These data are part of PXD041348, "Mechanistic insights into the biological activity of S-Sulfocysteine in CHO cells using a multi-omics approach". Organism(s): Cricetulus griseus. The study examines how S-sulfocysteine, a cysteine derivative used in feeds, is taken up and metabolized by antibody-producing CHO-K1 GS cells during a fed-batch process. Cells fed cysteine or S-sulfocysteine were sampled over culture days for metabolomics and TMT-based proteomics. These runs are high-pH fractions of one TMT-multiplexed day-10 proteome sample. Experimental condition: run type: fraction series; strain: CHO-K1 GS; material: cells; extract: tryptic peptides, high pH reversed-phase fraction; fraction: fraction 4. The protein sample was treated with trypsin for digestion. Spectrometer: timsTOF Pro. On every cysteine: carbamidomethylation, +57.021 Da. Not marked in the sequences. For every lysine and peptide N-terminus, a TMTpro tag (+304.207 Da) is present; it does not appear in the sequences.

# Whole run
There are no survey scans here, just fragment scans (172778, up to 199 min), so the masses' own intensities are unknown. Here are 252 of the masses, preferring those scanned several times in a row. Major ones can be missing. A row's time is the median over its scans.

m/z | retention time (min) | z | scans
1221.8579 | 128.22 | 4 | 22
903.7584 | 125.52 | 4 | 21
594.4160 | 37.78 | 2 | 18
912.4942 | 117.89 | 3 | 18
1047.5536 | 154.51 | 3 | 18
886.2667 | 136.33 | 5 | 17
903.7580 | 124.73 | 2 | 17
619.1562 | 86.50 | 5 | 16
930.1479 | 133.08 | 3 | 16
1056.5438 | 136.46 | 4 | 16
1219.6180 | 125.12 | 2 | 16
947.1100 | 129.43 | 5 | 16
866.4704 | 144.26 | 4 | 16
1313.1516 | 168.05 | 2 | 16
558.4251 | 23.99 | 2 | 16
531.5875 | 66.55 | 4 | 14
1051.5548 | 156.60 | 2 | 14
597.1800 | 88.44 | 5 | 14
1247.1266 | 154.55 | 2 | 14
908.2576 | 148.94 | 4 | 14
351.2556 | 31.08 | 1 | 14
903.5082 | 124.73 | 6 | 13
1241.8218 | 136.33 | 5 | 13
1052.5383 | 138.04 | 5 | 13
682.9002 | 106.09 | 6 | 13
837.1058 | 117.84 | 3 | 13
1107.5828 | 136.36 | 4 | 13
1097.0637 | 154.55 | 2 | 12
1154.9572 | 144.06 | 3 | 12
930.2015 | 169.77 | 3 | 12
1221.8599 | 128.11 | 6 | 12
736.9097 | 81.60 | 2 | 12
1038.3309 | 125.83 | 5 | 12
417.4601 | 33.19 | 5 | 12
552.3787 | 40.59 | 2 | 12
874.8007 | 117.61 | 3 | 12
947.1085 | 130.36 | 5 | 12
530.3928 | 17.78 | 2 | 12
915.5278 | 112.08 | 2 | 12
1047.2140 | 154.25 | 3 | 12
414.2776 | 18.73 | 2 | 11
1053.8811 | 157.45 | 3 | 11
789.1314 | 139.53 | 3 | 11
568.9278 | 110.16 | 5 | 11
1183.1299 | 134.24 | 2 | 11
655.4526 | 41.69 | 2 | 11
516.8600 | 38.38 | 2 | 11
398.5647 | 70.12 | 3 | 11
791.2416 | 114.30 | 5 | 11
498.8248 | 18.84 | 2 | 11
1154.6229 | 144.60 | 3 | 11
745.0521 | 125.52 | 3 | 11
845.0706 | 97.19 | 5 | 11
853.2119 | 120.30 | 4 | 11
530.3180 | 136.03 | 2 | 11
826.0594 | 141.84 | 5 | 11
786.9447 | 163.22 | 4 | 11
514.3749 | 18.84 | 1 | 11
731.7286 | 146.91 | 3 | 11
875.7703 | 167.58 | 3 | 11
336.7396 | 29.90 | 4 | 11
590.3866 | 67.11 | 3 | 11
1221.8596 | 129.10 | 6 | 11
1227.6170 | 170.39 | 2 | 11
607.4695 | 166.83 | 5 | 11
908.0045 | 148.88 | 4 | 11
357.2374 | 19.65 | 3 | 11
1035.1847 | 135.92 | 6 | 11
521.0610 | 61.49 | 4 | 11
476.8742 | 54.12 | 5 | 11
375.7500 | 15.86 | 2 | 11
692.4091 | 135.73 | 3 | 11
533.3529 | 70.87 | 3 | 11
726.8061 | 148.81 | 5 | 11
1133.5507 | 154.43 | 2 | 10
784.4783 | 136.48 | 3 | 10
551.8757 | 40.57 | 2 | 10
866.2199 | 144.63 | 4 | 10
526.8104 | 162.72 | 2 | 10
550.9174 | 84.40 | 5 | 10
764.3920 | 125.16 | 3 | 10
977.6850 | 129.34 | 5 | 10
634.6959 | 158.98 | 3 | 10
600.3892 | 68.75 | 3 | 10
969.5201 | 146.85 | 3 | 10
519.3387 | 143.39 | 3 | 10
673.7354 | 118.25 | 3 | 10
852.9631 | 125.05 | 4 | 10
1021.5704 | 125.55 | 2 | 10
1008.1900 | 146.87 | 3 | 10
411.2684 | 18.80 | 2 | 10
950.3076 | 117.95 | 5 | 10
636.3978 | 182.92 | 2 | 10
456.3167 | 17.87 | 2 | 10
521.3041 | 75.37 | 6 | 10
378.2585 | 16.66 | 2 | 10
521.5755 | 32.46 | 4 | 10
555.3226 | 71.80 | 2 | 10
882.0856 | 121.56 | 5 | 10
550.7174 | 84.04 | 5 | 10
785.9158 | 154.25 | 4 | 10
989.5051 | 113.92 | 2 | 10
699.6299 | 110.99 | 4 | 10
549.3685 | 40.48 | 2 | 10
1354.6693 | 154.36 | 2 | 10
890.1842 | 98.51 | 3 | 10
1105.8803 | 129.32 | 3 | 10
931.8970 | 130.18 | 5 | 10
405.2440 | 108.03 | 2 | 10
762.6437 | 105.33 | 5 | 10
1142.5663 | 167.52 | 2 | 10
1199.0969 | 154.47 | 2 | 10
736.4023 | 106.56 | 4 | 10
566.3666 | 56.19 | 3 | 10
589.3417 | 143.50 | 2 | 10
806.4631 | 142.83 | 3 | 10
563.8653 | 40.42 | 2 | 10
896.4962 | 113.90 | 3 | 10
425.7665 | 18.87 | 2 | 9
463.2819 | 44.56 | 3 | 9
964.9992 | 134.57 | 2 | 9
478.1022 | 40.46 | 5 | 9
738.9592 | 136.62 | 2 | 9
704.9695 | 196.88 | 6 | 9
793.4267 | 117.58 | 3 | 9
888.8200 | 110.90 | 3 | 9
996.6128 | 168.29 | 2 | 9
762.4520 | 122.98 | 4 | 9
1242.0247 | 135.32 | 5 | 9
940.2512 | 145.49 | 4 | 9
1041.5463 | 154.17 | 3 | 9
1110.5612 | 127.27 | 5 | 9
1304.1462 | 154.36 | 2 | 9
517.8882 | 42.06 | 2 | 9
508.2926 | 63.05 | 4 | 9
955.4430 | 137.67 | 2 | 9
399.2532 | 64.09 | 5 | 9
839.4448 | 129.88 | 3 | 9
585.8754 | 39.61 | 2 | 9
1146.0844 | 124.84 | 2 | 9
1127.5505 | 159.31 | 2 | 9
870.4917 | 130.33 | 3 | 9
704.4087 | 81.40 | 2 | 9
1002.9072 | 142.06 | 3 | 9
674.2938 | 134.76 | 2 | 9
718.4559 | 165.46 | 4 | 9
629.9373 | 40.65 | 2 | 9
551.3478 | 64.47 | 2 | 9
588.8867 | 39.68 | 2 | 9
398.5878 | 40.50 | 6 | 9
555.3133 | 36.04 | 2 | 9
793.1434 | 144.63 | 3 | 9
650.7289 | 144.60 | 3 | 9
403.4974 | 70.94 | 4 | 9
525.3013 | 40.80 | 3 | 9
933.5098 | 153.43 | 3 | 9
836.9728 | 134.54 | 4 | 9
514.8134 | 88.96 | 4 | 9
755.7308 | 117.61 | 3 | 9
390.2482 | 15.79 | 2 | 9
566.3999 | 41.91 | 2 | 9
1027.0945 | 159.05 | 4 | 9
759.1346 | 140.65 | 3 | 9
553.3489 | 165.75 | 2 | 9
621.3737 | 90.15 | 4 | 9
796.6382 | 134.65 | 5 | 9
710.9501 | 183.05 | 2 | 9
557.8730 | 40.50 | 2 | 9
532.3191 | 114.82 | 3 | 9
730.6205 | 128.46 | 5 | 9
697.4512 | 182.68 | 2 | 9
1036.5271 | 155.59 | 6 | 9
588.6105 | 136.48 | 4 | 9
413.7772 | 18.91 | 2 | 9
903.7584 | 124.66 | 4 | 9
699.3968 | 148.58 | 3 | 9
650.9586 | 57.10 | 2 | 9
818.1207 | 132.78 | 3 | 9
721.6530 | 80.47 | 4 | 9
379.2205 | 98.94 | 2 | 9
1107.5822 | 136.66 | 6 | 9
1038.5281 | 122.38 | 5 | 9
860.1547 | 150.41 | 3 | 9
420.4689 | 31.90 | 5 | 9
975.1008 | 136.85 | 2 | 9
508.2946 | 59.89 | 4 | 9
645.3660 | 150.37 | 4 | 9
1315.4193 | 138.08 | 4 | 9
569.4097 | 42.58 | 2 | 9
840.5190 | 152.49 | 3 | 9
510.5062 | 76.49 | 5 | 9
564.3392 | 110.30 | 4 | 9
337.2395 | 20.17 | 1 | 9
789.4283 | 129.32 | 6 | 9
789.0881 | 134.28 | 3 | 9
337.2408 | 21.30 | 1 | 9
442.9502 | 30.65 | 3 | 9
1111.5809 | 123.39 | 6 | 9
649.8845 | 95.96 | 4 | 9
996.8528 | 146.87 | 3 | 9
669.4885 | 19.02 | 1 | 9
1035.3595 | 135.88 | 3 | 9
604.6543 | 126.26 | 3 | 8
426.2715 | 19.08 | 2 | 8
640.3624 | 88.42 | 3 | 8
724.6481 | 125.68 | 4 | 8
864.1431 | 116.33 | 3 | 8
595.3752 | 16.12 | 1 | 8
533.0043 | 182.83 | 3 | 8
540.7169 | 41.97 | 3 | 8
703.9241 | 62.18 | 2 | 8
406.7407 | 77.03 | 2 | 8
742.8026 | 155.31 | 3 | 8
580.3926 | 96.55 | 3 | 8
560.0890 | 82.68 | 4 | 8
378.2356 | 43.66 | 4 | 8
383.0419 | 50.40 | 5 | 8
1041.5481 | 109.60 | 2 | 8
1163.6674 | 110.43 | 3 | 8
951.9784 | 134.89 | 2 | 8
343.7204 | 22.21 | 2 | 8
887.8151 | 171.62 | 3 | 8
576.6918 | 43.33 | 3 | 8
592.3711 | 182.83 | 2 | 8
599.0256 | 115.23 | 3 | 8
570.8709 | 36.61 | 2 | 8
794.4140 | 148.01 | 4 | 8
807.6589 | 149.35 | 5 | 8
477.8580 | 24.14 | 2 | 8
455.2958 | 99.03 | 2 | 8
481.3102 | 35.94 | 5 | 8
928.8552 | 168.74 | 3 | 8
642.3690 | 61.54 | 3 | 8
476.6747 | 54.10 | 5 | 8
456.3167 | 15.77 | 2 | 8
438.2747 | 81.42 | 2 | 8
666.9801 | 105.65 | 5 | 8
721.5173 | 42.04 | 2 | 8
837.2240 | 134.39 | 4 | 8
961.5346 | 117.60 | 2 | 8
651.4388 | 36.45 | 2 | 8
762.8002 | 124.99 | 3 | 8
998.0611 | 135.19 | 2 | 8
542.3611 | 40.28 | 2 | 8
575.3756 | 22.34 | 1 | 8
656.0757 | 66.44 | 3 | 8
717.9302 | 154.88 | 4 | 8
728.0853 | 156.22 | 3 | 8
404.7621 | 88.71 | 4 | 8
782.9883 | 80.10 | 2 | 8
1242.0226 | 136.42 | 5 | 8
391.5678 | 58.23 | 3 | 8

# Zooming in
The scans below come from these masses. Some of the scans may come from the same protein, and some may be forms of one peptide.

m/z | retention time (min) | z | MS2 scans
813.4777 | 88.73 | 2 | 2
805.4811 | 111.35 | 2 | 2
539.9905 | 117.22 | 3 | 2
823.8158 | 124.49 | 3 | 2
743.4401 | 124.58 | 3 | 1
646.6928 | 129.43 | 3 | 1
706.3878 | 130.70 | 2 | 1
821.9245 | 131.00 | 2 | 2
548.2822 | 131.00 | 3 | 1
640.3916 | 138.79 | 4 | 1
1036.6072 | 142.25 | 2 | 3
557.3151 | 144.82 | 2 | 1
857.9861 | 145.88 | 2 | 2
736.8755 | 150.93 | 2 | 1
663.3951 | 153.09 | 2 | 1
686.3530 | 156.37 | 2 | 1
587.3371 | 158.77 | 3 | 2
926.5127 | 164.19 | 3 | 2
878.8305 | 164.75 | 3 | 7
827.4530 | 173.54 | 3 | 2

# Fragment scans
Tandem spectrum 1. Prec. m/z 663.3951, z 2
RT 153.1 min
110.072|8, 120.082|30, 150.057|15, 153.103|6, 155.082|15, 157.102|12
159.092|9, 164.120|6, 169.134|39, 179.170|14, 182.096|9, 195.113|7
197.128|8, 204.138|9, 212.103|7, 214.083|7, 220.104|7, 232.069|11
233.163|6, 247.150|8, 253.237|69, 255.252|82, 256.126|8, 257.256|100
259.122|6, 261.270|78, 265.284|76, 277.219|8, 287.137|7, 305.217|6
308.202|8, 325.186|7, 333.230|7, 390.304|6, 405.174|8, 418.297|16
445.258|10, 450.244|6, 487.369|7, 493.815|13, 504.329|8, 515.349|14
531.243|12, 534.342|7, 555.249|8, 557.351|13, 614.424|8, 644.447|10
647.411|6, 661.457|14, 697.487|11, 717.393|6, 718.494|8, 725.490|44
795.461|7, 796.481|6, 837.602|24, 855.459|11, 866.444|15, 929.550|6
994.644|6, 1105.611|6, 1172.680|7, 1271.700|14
First choice: LPPLPVTPGM (0.45)
Source protein: Synaptic vesicle membrane protein VAT-1 homolog (A0A8C2LCW7), if the peptide is right
Fragment annotation:
  725.490 b4
  418.297 b1
  150.057 y1
  515.349 b2
  697.487 a4
  405.174 y4
  390.304 a1

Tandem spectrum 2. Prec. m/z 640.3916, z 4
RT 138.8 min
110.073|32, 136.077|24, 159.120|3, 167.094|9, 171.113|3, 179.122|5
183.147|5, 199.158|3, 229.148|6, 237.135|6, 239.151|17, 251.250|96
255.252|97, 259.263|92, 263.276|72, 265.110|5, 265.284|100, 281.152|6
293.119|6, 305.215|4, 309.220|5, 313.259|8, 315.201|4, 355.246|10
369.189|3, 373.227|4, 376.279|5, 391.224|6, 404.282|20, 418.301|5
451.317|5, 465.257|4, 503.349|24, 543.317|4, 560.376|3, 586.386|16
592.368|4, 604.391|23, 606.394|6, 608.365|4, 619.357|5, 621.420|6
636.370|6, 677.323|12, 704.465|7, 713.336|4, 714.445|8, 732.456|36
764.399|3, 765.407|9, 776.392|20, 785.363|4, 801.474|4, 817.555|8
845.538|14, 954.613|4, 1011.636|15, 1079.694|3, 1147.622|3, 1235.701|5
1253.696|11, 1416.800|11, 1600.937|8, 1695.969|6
First choice: VVTQLLALYNQGHIKPR (0.99)
Source protein: Synaptic vesicle membrane protein VAT-1 homolog (A0A8C2LCW7)
Fragment annotation:
  732.456 b4
  110.073 imm(H)
  503.349 b2
  136.077 imm(Y)
  604.391 b3
  404.282 b1
  586.386 b3-H2O
  1011.636 y6
  845.538 b5
  1416.800 y9
  714.445 b4-H2O
  817.555 y4
  704.465 y3
  305.215 intact tag
  954.613 y5

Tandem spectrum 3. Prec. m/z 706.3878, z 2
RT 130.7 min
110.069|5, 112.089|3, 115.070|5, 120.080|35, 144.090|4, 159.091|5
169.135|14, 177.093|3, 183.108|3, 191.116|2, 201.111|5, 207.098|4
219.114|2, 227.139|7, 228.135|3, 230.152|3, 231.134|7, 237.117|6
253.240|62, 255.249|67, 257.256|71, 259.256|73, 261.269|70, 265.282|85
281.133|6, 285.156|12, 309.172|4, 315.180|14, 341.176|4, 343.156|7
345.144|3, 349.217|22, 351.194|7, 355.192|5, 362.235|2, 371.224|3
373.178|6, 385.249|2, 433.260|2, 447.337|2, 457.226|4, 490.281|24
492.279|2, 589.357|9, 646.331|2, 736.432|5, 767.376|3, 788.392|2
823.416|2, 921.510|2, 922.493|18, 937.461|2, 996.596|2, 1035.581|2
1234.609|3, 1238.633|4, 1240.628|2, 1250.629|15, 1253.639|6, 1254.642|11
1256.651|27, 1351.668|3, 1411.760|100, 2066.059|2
First choice: GLNFADLMAR (0.75)
Source protein: Synaptic vesicle membrane protein VAT-1 homolog (A0A8C2LCW7), if the peptide is right
Fragment annotation:
  120.080 imm(F)
  490.281 y4
  922.493 b6
  589.357 b3
  736.432 b4
  823.416 y7
  1035.581 b7
  362.235 b1
  937.461 y8

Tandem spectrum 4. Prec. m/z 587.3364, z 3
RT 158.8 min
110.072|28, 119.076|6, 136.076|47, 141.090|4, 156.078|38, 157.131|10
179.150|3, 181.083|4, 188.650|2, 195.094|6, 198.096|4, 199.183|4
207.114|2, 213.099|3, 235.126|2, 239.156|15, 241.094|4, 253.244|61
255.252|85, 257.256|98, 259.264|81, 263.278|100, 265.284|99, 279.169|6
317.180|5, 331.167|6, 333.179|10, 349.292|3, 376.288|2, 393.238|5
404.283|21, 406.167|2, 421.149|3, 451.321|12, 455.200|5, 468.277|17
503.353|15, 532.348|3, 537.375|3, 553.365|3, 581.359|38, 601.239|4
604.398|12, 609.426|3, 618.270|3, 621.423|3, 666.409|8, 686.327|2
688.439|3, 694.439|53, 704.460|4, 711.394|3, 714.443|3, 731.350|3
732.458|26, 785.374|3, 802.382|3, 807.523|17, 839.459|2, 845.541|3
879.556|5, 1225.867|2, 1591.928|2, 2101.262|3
Against scan 2, this peptide measures about 798.55 Da lighter. Shared peaks include scan 2's b1, b2, b3, b4 and b5.
First choice: VVTQLLALYNQGH (0.99)
Source protein: Synaptic vesicle membrane protein VAT-1 homolog (A0A8C2LCW7)
Fragment annotation:
  136.076 imm(Y)
  156.078 y1
  110.072 imm(H)
  732.458 b4
  404.283 b1
  503.353 b2
  604.398 b3
  455.200 y4
  704.460 a4
  601.239 y5-NH3
  802.382 y7
  618.270 y5
  714.443 b4-H2O
  845.541 b5
  213.099 y2
  731.350 y6
  376.288 a1

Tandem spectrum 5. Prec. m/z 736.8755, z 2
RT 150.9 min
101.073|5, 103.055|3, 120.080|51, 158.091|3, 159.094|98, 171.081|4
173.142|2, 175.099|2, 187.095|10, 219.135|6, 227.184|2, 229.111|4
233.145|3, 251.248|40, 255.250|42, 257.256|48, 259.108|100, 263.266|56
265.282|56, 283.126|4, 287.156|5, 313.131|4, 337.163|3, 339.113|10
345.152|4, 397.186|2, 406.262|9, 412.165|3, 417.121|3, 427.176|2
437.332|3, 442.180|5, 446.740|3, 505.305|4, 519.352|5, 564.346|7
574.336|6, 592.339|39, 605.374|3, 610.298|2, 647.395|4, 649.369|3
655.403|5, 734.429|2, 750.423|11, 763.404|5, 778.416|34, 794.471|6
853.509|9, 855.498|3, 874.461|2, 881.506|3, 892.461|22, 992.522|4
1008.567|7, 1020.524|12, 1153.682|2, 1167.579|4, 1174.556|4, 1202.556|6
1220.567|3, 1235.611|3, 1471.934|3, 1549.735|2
First choice: TWWNQFSVT (0.99)
Source protein: Synaptic vesicle membrane protein VAT-1 homolog (A0A8C2LCW7)
Fragment annotation:
  159.094 imm(W)
  120.080 imm(F)
  592.339 b2
  778.416 b3
  892.461 b4
  1020.524 b5
  750.423 a3
  406.262 b1
  564.346 a2
  219.135 y2
  574.336 b2-H2O
  1167.579 b6
  992.522 a5
  874.461 b4-H2O

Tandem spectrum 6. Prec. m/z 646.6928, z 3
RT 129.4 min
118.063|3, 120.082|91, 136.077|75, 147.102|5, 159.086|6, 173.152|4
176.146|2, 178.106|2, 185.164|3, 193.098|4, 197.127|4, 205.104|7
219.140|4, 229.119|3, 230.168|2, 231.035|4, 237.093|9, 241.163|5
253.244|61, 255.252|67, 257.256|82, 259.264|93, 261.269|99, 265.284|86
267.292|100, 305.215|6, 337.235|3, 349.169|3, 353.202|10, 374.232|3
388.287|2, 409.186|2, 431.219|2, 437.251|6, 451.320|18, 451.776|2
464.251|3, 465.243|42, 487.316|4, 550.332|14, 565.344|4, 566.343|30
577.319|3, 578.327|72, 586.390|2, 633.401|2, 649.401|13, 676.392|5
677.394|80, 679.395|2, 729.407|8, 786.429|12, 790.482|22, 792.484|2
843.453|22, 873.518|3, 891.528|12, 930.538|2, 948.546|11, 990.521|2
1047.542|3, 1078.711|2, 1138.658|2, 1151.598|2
First choice: CLVLTGFGGYDK (0.99)
Source protein: Synaptic vesicle membrane protein VAT-1 homolog (A0A8C2LCW7)
Fragment annotation:
  120.082 imm(F)
  677.394 b3
  136.077 imm(Y)
  578.327 b2
  465.243 b1
  566.343 y2
  790.482 b4
  843.453 y5
  451.320 y1
  550.332 a2
  649.401 a3
  786.429 y4
  891.528 b5
  948.546 b6
  729.407 y3
  305.215 intact tag
  437.251 a1
  1047.542 y7
  873.518 b5-H2O
  930.538 b6-H2O
  990.521 y6

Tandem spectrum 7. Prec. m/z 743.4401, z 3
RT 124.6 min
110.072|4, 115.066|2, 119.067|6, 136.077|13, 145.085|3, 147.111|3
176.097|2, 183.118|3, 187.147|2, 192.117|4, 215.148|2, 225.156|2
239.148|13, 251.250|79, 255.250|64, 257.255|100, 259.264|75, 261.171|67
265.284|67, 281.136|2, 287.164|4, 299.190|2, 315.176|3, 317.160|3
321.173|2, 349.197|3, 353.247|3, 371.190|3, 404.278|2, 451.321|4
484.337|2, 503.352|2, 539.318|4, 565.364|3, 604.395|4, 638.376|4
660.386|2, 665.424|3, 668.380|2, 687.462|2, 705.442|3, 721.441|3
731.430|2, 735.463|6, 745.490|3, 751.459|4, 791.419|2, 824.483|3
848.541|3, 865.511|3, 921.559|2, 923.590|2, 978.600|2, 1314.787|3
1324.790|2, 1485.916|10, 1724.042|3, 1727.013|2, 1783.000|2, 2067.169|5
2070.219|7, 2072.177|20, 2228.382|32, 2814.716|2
First choice: VVTYGMANLLTGPKR (0.45)
Source protein: Synaptic vesicle membrane protein VAT-1 homolog (A0A8C2LCW7), if the peptide is right
Fragment annotation:
  136.077 imm(Y)
  604.395 b3
  824.483 b5
  731.430 y11++
  404.278 b1
  503.352 b2

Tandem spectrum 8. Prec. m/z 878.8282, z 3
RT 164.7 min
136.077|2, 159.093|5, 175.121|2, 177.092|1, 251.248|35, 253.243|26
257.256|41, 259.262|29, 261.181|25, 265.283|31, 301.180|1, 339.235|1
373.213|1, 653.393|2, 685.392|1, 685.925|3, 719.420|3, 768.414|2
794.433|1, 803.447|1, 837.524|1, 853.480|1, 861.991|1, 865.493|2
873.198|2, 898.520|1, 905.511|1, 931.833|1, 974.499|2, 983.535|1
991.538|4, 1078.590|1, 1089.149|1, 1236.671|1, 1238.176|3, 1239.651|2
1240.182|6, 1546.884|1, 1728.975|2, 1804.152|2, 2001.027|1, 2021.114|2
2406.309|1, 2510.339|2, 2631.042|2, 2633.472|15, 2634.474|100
First choice: IDSVWPFDKVADAMK (0.90)
Source protein: Synaptic vesicle membrane protein VAT-1 homolog (A0A8C2LCW7)
Fragment annotation:
  2634.474 precursor
  159.093 imm(W)
  991.538 b12++
  685.925 y7++
  719.420 b4
  865.493 y10++
  653.393 y3
  768.414 y4
  905.511 b5
  898.520 b10++

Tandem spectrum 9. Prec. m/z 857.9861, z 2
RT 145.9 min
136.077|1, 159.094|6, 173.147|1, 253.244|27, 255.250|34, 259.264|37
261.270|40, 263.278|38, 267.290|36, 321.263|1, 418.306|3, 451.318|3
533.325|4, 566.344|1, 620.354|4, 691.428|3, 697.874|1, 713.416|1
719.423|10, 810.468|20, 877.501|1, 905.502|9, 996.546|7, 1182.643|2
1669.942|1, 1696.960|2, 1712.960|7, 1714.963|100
First choice: IDSVWPFDK (0.99)
Source protein: Synaptic vesicle membrane protein VAT-1 homolog (A0A8C2LCW7)
Fragment annotation:
  1714.963 precursor
  810.468 y4
  719.423 b4
  905.502 b5
  996.546 y5
  159.094 imm(W)
  620.354 b3
  533.325 b2
  691.428 a4
  451.318 y1
  1182.643 y7
  566.344 y2
  877.501 a5
  713.416 y3

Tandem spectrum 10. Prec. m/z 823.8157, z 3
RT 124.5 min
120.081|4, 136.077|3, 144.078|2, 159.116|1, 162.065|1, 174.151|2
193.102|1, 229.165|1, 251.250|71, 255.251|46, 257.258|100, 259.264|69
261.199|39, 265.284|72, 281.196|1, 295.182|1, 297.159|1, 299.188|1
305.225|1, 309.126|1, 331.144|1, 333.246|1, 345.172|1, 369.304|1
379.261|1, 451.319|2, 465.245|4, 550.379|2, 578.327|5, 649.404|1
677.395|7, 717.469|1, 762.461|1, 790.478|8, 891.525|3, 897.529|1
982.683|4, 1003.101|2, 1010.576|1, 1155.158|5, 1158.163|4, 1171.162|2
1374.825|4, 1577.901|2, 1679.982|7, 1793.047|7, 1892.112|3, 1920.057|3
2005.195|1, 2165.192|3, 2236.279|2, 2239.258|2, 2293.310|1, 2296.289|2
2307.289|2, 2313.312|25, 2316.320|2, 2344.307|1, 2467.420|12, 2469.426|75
Compared with scan 6, this peptide measures about 531.37 Da heavier. The peaks in common include that scan's b1, b2, b3, b4, b5 and y1. Shifted by that mass: that scan's y5 to 1374.825 (y7 here).
First choice: CLVLTGFGGYDKVK (0.90)
Source protein: Synaptic vesicle membrane protein VAT-1 homolog (A0A8C2LCW7)
Fragment annotation:
  2469.426 precursor
  790.478 b4
  1679.982 y10
  677.395 b3
  1793.047 y11
  578.327 b2
  1374.825 y7
  120.081 imm(F)
  982.683 y3
  465.245 b1
  1892.112 y12
  1920.057 b12
  136.077 imm(Y)
  891.525 b5
  550.379 y2
  451.319 y1
  1003.101 y13++
  2005.195 y13
  649.404 a3

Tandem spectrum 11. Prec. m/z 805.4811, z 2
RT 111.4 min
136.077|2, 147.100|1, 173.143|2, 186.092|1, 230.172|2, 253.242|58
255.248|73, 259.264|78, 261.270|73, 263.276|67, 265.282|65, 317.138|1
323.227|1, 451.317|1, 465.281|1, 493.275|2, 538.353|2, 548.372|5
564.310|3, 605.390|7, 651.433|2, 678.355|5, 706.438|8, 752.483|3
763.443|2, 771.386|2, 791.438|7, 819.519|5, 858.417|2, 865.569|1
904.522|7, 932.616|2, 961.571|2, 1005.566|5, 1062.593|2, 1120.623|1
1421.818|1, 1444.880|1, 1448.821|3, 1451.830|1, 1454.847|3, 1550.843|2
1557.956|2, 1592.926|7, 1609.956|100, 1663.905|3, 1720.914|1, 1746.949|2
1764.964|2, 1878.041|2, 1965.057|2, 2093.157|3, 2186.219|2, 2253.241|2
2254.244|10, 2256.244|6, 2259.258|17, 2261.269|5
First choice: GMANLLTGPK (0.90)
Source protein: Synaptic vesicle membrane protein VAT-1 homolog (A0A8C2LCW7)
Fragment annotation:
  1609.956 precursor
  706.438 y4
  904.522 b6
  791.438 b5
  605.390 y3
  1005.566 b7
  548.372 y2
  678.355 b4
  819.519 y5
  564.310 b3
  493.275 b2
  763.443 a5
  932.616 y6
  1062.593 b8
  451.317 y1
  465.281 a2

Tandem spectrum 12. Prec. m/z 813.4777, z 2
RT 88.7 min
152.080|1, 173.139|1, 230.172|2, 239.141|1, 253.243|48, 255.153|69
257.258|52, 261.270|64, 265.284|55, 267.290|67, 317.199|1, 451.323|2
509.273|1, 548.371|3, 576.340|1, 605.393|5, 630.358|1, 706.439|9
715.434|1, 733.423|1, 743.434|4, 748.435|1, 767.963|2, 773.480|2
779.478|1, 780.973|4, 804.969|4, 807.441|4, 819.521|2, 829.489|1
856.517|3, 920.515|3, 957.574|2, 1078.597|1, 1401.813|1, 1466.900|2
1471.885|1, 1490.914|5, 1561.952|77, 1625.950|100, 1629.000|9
Relative to scan 11, the neutral mass is about 15.99 Da heavier. The peaks in common include scan 11's y1, y2, y3, y4 and y5. Moved by the same mass: that scan's b2 to 509.273, b5 to 807.441, b6 to 920.515, b8 to 1078.597.
First choice: GM[Oxidation]ANLLTGPK (0.75)
Source protein: Synaptic vesicle membrane protein VAT-1 homolog (A0A8C2LCW7), if the peptide is right
Fragment annotation:
  1625.950 precursor
  706.439 y4
  605.393 y3
  804.969 precursor-NH3++
  807.441 b5
  743.434 b5-CH4SO
  856.517 b6-CH4SO
  548.371 y2
  920.515 b6
  819.521 y5
  451.323 y1
  1078.597 b8
  509.273 b2

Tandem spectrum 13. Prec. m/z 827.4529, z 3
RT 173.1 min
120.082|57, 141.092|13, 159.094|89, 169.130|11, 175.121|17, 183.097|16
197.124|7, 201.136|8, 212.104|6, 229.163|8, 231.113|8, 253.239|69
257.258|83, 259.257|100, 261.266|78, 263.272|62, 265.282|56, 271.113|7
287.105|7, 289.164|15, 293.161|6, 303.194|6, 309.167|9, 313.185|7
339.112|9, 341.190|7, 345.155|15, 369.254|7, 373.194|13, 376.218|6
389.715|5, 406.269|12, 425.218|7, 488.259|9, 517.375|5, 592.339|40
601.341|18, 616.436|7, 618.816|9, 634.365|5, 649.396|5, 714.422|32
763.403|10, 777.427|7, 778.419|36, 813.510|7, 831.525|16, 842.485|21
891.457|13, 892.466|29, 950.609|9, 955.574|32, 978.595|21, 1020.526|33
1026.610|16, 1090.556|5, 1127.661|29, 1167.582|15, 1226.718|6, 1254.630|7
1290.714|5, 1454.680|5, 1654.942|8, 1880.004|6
Against scan 5, the neutral mass is about 1007.60 Da heavier. The peaks in common include that scan's b1, b2, b3, b4, b5 and b6. Shifted by that mass: that scan's y2 to 1226.718 (y11 here).
First choice: TWWNQFSVTALQLLQANR (0.99)
Source protein: Synaptic vesicle membrane protein VAT-1 homolog (A0A8C2LCW7)
Fragment annotation:
  159.094 imm(W)
  120.082 imm(F)
  592.339 b2
  778.419 b3
  1020.526 b5
  714.422 y6
  955.574 y8
  1127.661 y10
  892.466 b4
  842.485 y7
  601.341 y5
  175.121 y1
  1026.610 y9
  289.164 y2
  1167.582 b6
  406.269 b1
  488.259 y4
  1254.630 b7
  1880.004 b13
  1226.718 y11

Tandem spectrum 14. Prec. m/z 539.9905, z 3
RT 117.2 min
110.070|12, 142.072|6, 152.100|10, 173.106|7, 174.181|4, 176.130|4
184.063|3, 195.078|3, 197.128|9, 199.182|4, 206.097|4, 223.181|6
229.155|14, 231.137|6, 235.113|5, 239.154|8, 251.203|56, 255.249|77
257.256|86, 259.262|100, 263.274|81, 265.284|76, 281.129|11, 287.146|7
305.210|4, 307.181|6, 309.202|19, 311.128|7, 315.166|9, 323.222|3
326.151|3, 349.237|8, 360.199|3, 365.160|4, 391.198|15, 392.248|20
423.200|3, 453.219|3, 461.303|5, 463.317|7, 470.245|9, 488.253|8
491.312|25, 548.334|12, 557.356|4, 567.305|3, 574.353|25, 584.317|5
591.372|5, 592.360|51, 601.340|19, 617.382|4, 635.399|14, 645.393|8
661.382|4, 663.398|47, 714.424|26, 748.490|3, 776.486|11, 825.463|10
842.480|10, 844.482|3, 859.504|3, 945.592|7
Against scan 13, the neutral mass is about 862.39 Da lighter. Recurring here: that scan's y4, y5, y6 and y7. Shifted by that mass: scan 13's b7 to 392.248 (b1 here).
First choice: SVTALQLLQANR (0.99)
Source protein: Synaptic vesicle membrane protein VAT-1 homolog (A0A8C2LCW7)
Fragment annotation:
  592.360 b3
  663.398 b4
  714.424 y6
  574.353 b3-H2O
  491.312 b2
  392.248 b1
  601.340 y5
  635.399 a4
  776.486 b5
  842.480 y7
  825.463 y7-NH3
  470.245 y4-H2O
  488.253 y4
  645.393 b4-H2O
  463.317 a2
  584.317 y5-NH3
  360.199 y3
  748.490 a5

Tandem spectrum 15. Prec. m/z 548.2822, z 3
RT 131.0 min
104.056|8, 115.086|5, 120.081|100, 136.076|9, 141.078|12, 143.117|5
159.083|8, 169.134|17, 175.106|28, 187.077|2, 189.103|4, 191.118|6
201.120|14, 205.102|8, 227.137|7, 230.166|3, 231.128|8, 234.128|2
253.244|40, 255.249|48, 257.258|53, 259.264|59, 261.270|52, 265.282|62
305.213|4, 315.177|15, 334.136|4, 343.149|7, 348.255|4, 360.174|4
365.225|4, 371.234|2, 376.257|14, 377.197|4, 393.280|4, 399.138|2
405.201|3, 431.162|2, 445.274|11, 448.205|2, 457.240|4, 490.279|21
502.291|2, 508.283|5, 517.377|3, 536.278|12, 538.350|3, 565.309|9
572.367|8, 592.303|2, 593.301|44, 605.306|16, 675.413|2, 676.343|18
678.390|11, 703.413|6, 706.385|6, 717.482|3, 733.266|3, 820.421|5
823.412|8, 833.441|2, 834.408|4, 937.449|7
First choice: ACGLNFADLMAR (0.99)
Source protein: Synaptic vesicle membrane protein VAT-1 homolog (A0A8C2LCW7)
Fragment annotation:
  120.081 imm(F)
  593.301 b3
  490.279 y4
  676.343 y6
  605.306 y5
  376.257 b1
  536.278 b2
  678.390 a4
  565.309 a3
  823.412 y7
  937.449 y8
  706.385 b4
  508.283 a2
  820.421 b5
  377.197 y3
  189.103 y3++
  360.174 y3-NH3
  305.213 intact tag
  334.136 FAD internal
  348.255 a1

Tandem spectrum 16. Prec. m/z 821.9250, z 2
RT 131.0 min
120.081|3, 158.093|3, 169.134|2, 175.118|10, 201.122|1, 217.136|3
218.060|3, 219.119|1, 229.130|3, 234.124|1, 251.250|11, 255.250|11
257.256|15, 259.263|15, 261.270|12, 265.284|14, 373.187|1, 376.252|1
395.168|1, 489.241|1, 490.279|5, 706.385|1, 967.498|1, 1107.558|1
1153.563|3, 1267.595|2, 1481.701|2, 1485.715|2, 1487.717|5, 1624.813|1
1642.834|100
Same neutral mass as scan 15, in a different charge state and at about the same time. Shared peaks include scan 15's b1, b4 and y4.
First choice: ACGLNFADLMAR (0.90)
Source protein: Synaptic vesicle membrane protein VAT-1 homolog (A0A8C2LCW7)
Fragment annotation:
  1642.834 precursor
  175.118 y1
  490.279 y4
  1153.563 b8
  158.093 y1-NH3
  229.130 y2-NH3
  120.081 imm(F)
  1267.595 y11
  706.385 b4
  1107.558 y10
  376.252 b1
  967.498 b6

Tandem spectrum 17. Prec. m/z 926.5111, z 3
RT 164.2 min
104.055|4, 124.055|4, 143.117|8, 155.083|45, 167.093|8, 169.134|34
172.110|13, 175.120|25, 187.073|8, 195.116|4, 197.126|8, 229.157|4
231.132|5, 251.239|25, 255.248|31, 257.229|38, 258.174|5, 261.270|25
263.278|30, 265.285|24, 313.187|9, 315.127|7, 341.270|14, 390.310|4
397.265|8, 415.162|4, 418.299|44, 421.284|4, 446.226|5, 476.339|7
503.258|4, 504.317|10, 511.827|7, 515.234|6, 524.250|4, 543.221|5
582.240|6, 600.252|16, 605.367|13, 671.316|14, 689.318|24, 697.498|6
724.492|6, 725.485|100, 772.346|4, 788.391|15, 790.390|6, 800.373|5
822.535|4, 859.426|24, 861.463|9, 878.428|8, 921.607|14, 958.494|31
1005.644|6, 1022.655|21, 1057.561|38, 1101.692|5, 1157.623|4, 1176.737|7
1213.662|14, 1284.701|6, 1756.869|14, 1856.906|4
First choice: LPPLPVTPGMEGAGVVVAVGEGVGDR (0.99)
Source protein: Synaptic vesicle membrane protein VAT-1 homolog (A0A8C2LCW7)
Fragment annotation:
  725.485 b4
  155.083 PG internal
  418.299 b1
  1057.561 y11
  958.494 y10
  175.120 y1
  689.318 y7
  859.426 y9
  1022.655 b7
  788.391 y8
  671.316 y7-H2O
  921.607 b6
  1213.662 y13
  605.367 PPLPVT internal
  504.317 PPLPV internal
  878.428 y19++
  187.073 EG internal
  315.127 EGAG internal
  1176.737 b9
  1284.701 y14
  543.221 PGMEGA internal
  1101.692 b8-H2O
  1856.906 y20
  822.535 b5
  390.310 a1
  104.055 imm(M)
  503.258 y5
  415.162 PGME internal

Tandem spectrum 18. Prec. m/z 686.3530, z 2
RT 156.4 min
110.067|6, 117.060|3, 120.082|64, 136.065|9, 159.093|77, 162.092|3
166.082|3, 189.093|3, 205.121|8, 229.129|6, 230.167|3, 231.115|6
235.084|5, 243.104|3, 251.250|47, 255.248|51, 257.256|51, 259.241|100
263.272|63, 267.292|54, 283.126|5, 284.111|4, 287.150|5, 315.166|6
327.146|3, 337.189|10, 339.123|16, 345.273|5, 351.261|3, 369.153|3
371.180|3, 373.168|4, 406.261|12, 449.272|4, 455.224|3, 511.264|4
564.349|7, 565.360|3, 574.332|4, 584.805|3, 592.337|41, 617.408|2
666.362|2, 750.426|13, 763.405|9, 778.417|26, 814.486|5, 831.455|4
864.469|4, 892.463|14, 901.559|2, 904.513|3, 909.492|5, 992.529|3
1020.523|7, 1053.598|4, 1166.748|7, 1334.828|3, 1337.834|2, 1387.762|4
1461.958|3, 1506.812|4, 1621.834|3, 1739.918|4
Compared with scan 5, the neutral mass is about 101.05 Da lighter. The peaks in common include that scan's b1, b2, b3, b4 and b5.
First choice: TWWNQFSV (0.98)
Source protein: Synaptic vesicle membrane protein VAT-1 homolog (A0A8C2LCW7)
Fragment annotation:
  159.093 imm(W)
  120.082 imm(F)
  592.337 b2
  778.417 b3
  892.463 b4
  750.426 a3
  406.261 b1
  205.121 y2
  564.349 a2
  1020.523 b5
  574.332 b2-H2O
  864.469 a4
  992.529 a5

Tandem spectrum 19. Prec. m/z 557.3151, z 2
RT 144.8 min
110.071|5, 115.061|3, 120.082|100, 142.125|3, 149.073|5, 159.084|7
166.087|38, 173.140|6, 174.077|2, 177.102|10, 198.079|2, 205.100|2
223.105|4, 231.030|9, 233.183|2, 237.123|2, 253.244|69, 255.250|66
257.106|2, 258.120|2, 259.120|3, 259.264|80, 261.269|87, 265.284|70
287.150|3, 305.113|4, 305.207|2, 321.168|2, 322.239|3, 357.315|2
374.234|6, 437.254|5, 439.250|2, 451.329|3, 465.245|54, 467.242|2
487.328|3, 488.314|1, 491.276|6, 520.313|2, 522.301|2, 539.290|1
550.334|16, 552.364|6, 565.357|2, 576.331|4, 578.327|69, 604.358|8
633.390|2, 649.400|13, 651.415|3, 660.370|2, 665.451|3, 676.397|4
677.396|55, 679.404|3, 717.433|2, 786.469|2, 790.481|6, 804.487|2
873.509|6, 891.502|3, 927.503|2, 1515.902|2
Relative to scan 6, this peptide measures about 824.44 Da lighter. Shared peaks include that scan's b1, b2, b3 and b4. Shifted by that mass: that scan's y7 to 223.105 (y2 here).
First choice: CLVLTGF (0.99)
Source protein: Synaptic vesicle membrane protein VAT-1 homolog (A0A8C2LCW7)
Fragment annotation:
  120.082 imm(F)
  578.327 b2
  677.396 b3
  465.245 b1
  166.087 y1
  550.334 a2
  649.400 y6
  873.509 b5-H2O
  790.481 b4
  437.254 a1
  223.105 y2

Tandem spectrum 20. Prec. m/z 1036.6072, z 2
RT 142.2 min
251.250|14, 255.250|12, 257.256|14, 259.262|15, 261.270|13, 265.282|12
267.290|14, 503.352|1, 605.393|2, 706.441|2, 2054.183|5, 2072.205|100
First choice: VVTYGMANLLTGPK (0.60)
Source protein: Synaptic vesicle membrane protein VAT-1 homolog (A0A8C2LCW7), if the peptide is right
Fragment annotation:
  2072.205 precursor
  605.393 y3
  706.441 y4
  503.352 b2

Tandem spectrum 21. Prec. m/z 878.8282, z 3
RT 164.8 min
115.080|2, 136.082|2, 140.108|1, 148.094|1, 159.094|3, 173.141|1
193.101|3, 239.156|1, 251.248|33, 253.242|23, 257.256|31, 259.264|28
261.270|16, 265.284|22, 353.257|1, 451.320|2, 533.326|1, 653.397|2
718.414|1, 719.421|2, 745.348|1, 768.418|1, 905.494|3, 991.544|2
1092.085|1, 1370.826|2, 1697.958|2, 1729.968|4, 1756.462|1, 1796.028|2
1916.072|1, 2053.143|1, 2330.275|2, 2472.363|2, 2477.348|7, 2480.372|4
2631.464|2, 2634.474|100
Same precursor as scan 8 and at about the same time. Shared peaks include that scan's b4, b5, b12++, y3 and y4.
First choice: IDSVWPFDKVADAMK (0.90)
Source protein: Synaptic vesicle membrane protein VAT-1 homolog (A0A8C2LCW7)
Fragment annotation:
  2634.474 precursor
  1729.968 y10
  159.094 imm(W)
  905.494 b5
  1796.028 b10
  719.421 b4
  1370.826 y7
  991.544 b12++
  451.320 y1
  653.397 y3
  2053.143 b13
  533.326 b2
  1916.072 y11
  768.418 y4

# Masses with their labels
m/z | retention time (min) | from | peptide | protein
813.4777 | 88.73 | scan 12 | GM[Oxidation]ANLLTGPK (uncertain) | Synaptic vesicle membrane protein VAT-1 homolog (A0A8C2LCW7), if the peptide is right
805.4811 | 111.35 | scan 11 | GMANLLTGPK | Synaptic vesicle membrane protein VAT-1 homolog (A0A8C2LCW7)
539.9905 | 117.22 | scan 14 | SVTALQLLQANR | Synaptic vesicle membrane protein VAT-1 homolog (A0A8C2LCW7)
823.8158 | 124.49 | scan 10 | CLVLTGFGGYDKVK | Synaptic vesicle membrane protein VAT-1 homolog (A0A8C2LCW7)
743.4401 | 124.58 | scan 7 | VVTYGMANLLTGPKR (only a guess) | Synaptic vesicle membrane protein VAT-1 homolog (A0A8C2LCW7), if the peptide is right
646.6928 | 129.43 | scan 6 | CLVLTGFGGYDK | Synaptic vesicle membrane protein VAT-1 homolog (A0A8C2LCW7)
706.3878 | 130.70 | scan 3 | GLNFADLMAR (uncertain) | Synaptic vesicle membrane protein VAT-1 homolog (A0A8C2LCW7), if the peptide is right
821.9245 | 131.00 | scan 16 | ACGLNFADLMAR | Synaptic vesicle membrane protein VAT-1 homolog (A0A8C2LCW7)
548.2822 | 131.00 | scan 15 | ACGLNFADLMAR | Synaptic vesicle membrane protein VAT-1 homolog (A0A8C2LCW7)
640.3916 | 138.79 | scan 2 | VVTQLLALYNQGHIKPR | Synaptic vesicle membrane protein VAT-1 homolog (A0A8C2LCW7)
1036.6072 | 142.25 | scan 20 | VVTYGMANLLTGPK (uncertain) | Synaptic vesicle membrane protein VAT-1 homolog (A0A8C2LCW7), if the peptide is right
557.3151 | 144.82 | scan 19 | CLVLTGF | Synaptic vesicle membrane protein VAT-1 homolog (A0A8C2LCW7)
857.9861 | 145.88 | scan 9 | IDSVWPFDK | Synaptic vesicle membrane protein VAT-1 homolog (A0A8C2LCW7)
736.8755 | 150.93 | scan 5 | TWWNQFSVT | Synaptic vesicle membrane protein VAT-1 homolog (A0A8C2LCW7)
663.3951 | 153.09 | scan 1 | LPPLPVTPGM (only a guess) | Synaptic vesicle membrane protein VAT-1 homolog (A0A8C2LCW7), if the peptide is right
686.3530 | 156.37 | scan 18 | TWWNQFSV | Synaptic vesicle membrane protein VAT-1 homolog (A0A8C2LCW7)
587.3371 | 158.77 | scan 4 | VVTQLLALYNQGH | Synaptic vesicle membrane protein VAT-1 homolog (A0A8C2LCW7)
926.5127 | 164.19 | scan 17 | LPPLPVTPGMEGAGVVVAVGEGVGDR | Synaptic vesicle membrane protein VAT-1 homolog (A0A8C2LCW7)
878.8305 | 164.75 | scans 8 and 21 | IDSVWPFDKVADAMK | Synaptic vesicle membrane protein VAT-1 homolog (A0A8C2LCW7)
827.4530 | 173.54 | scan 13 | TWWNQFSVTALQLLQANR | Synaptic vesicle membrane protein VAT-1 homolog (A0A8C2LCW7)

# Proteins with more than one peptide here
- Scans 2, 4, 5, 6, 8, 9, 10, 11, 13, 14, 15, 16, 17, 18, 19 and 21: 14 peptides of Synaptic vesicle membrane protein VAT-1 homolog (A0A8C2LCW7). These scans cover residues 63-76, 98-109, 116-141, 299-308, 317-334 and 354-385 of its 406 residues. Scans 1, 3, 7, 12 and 20 may belong here too.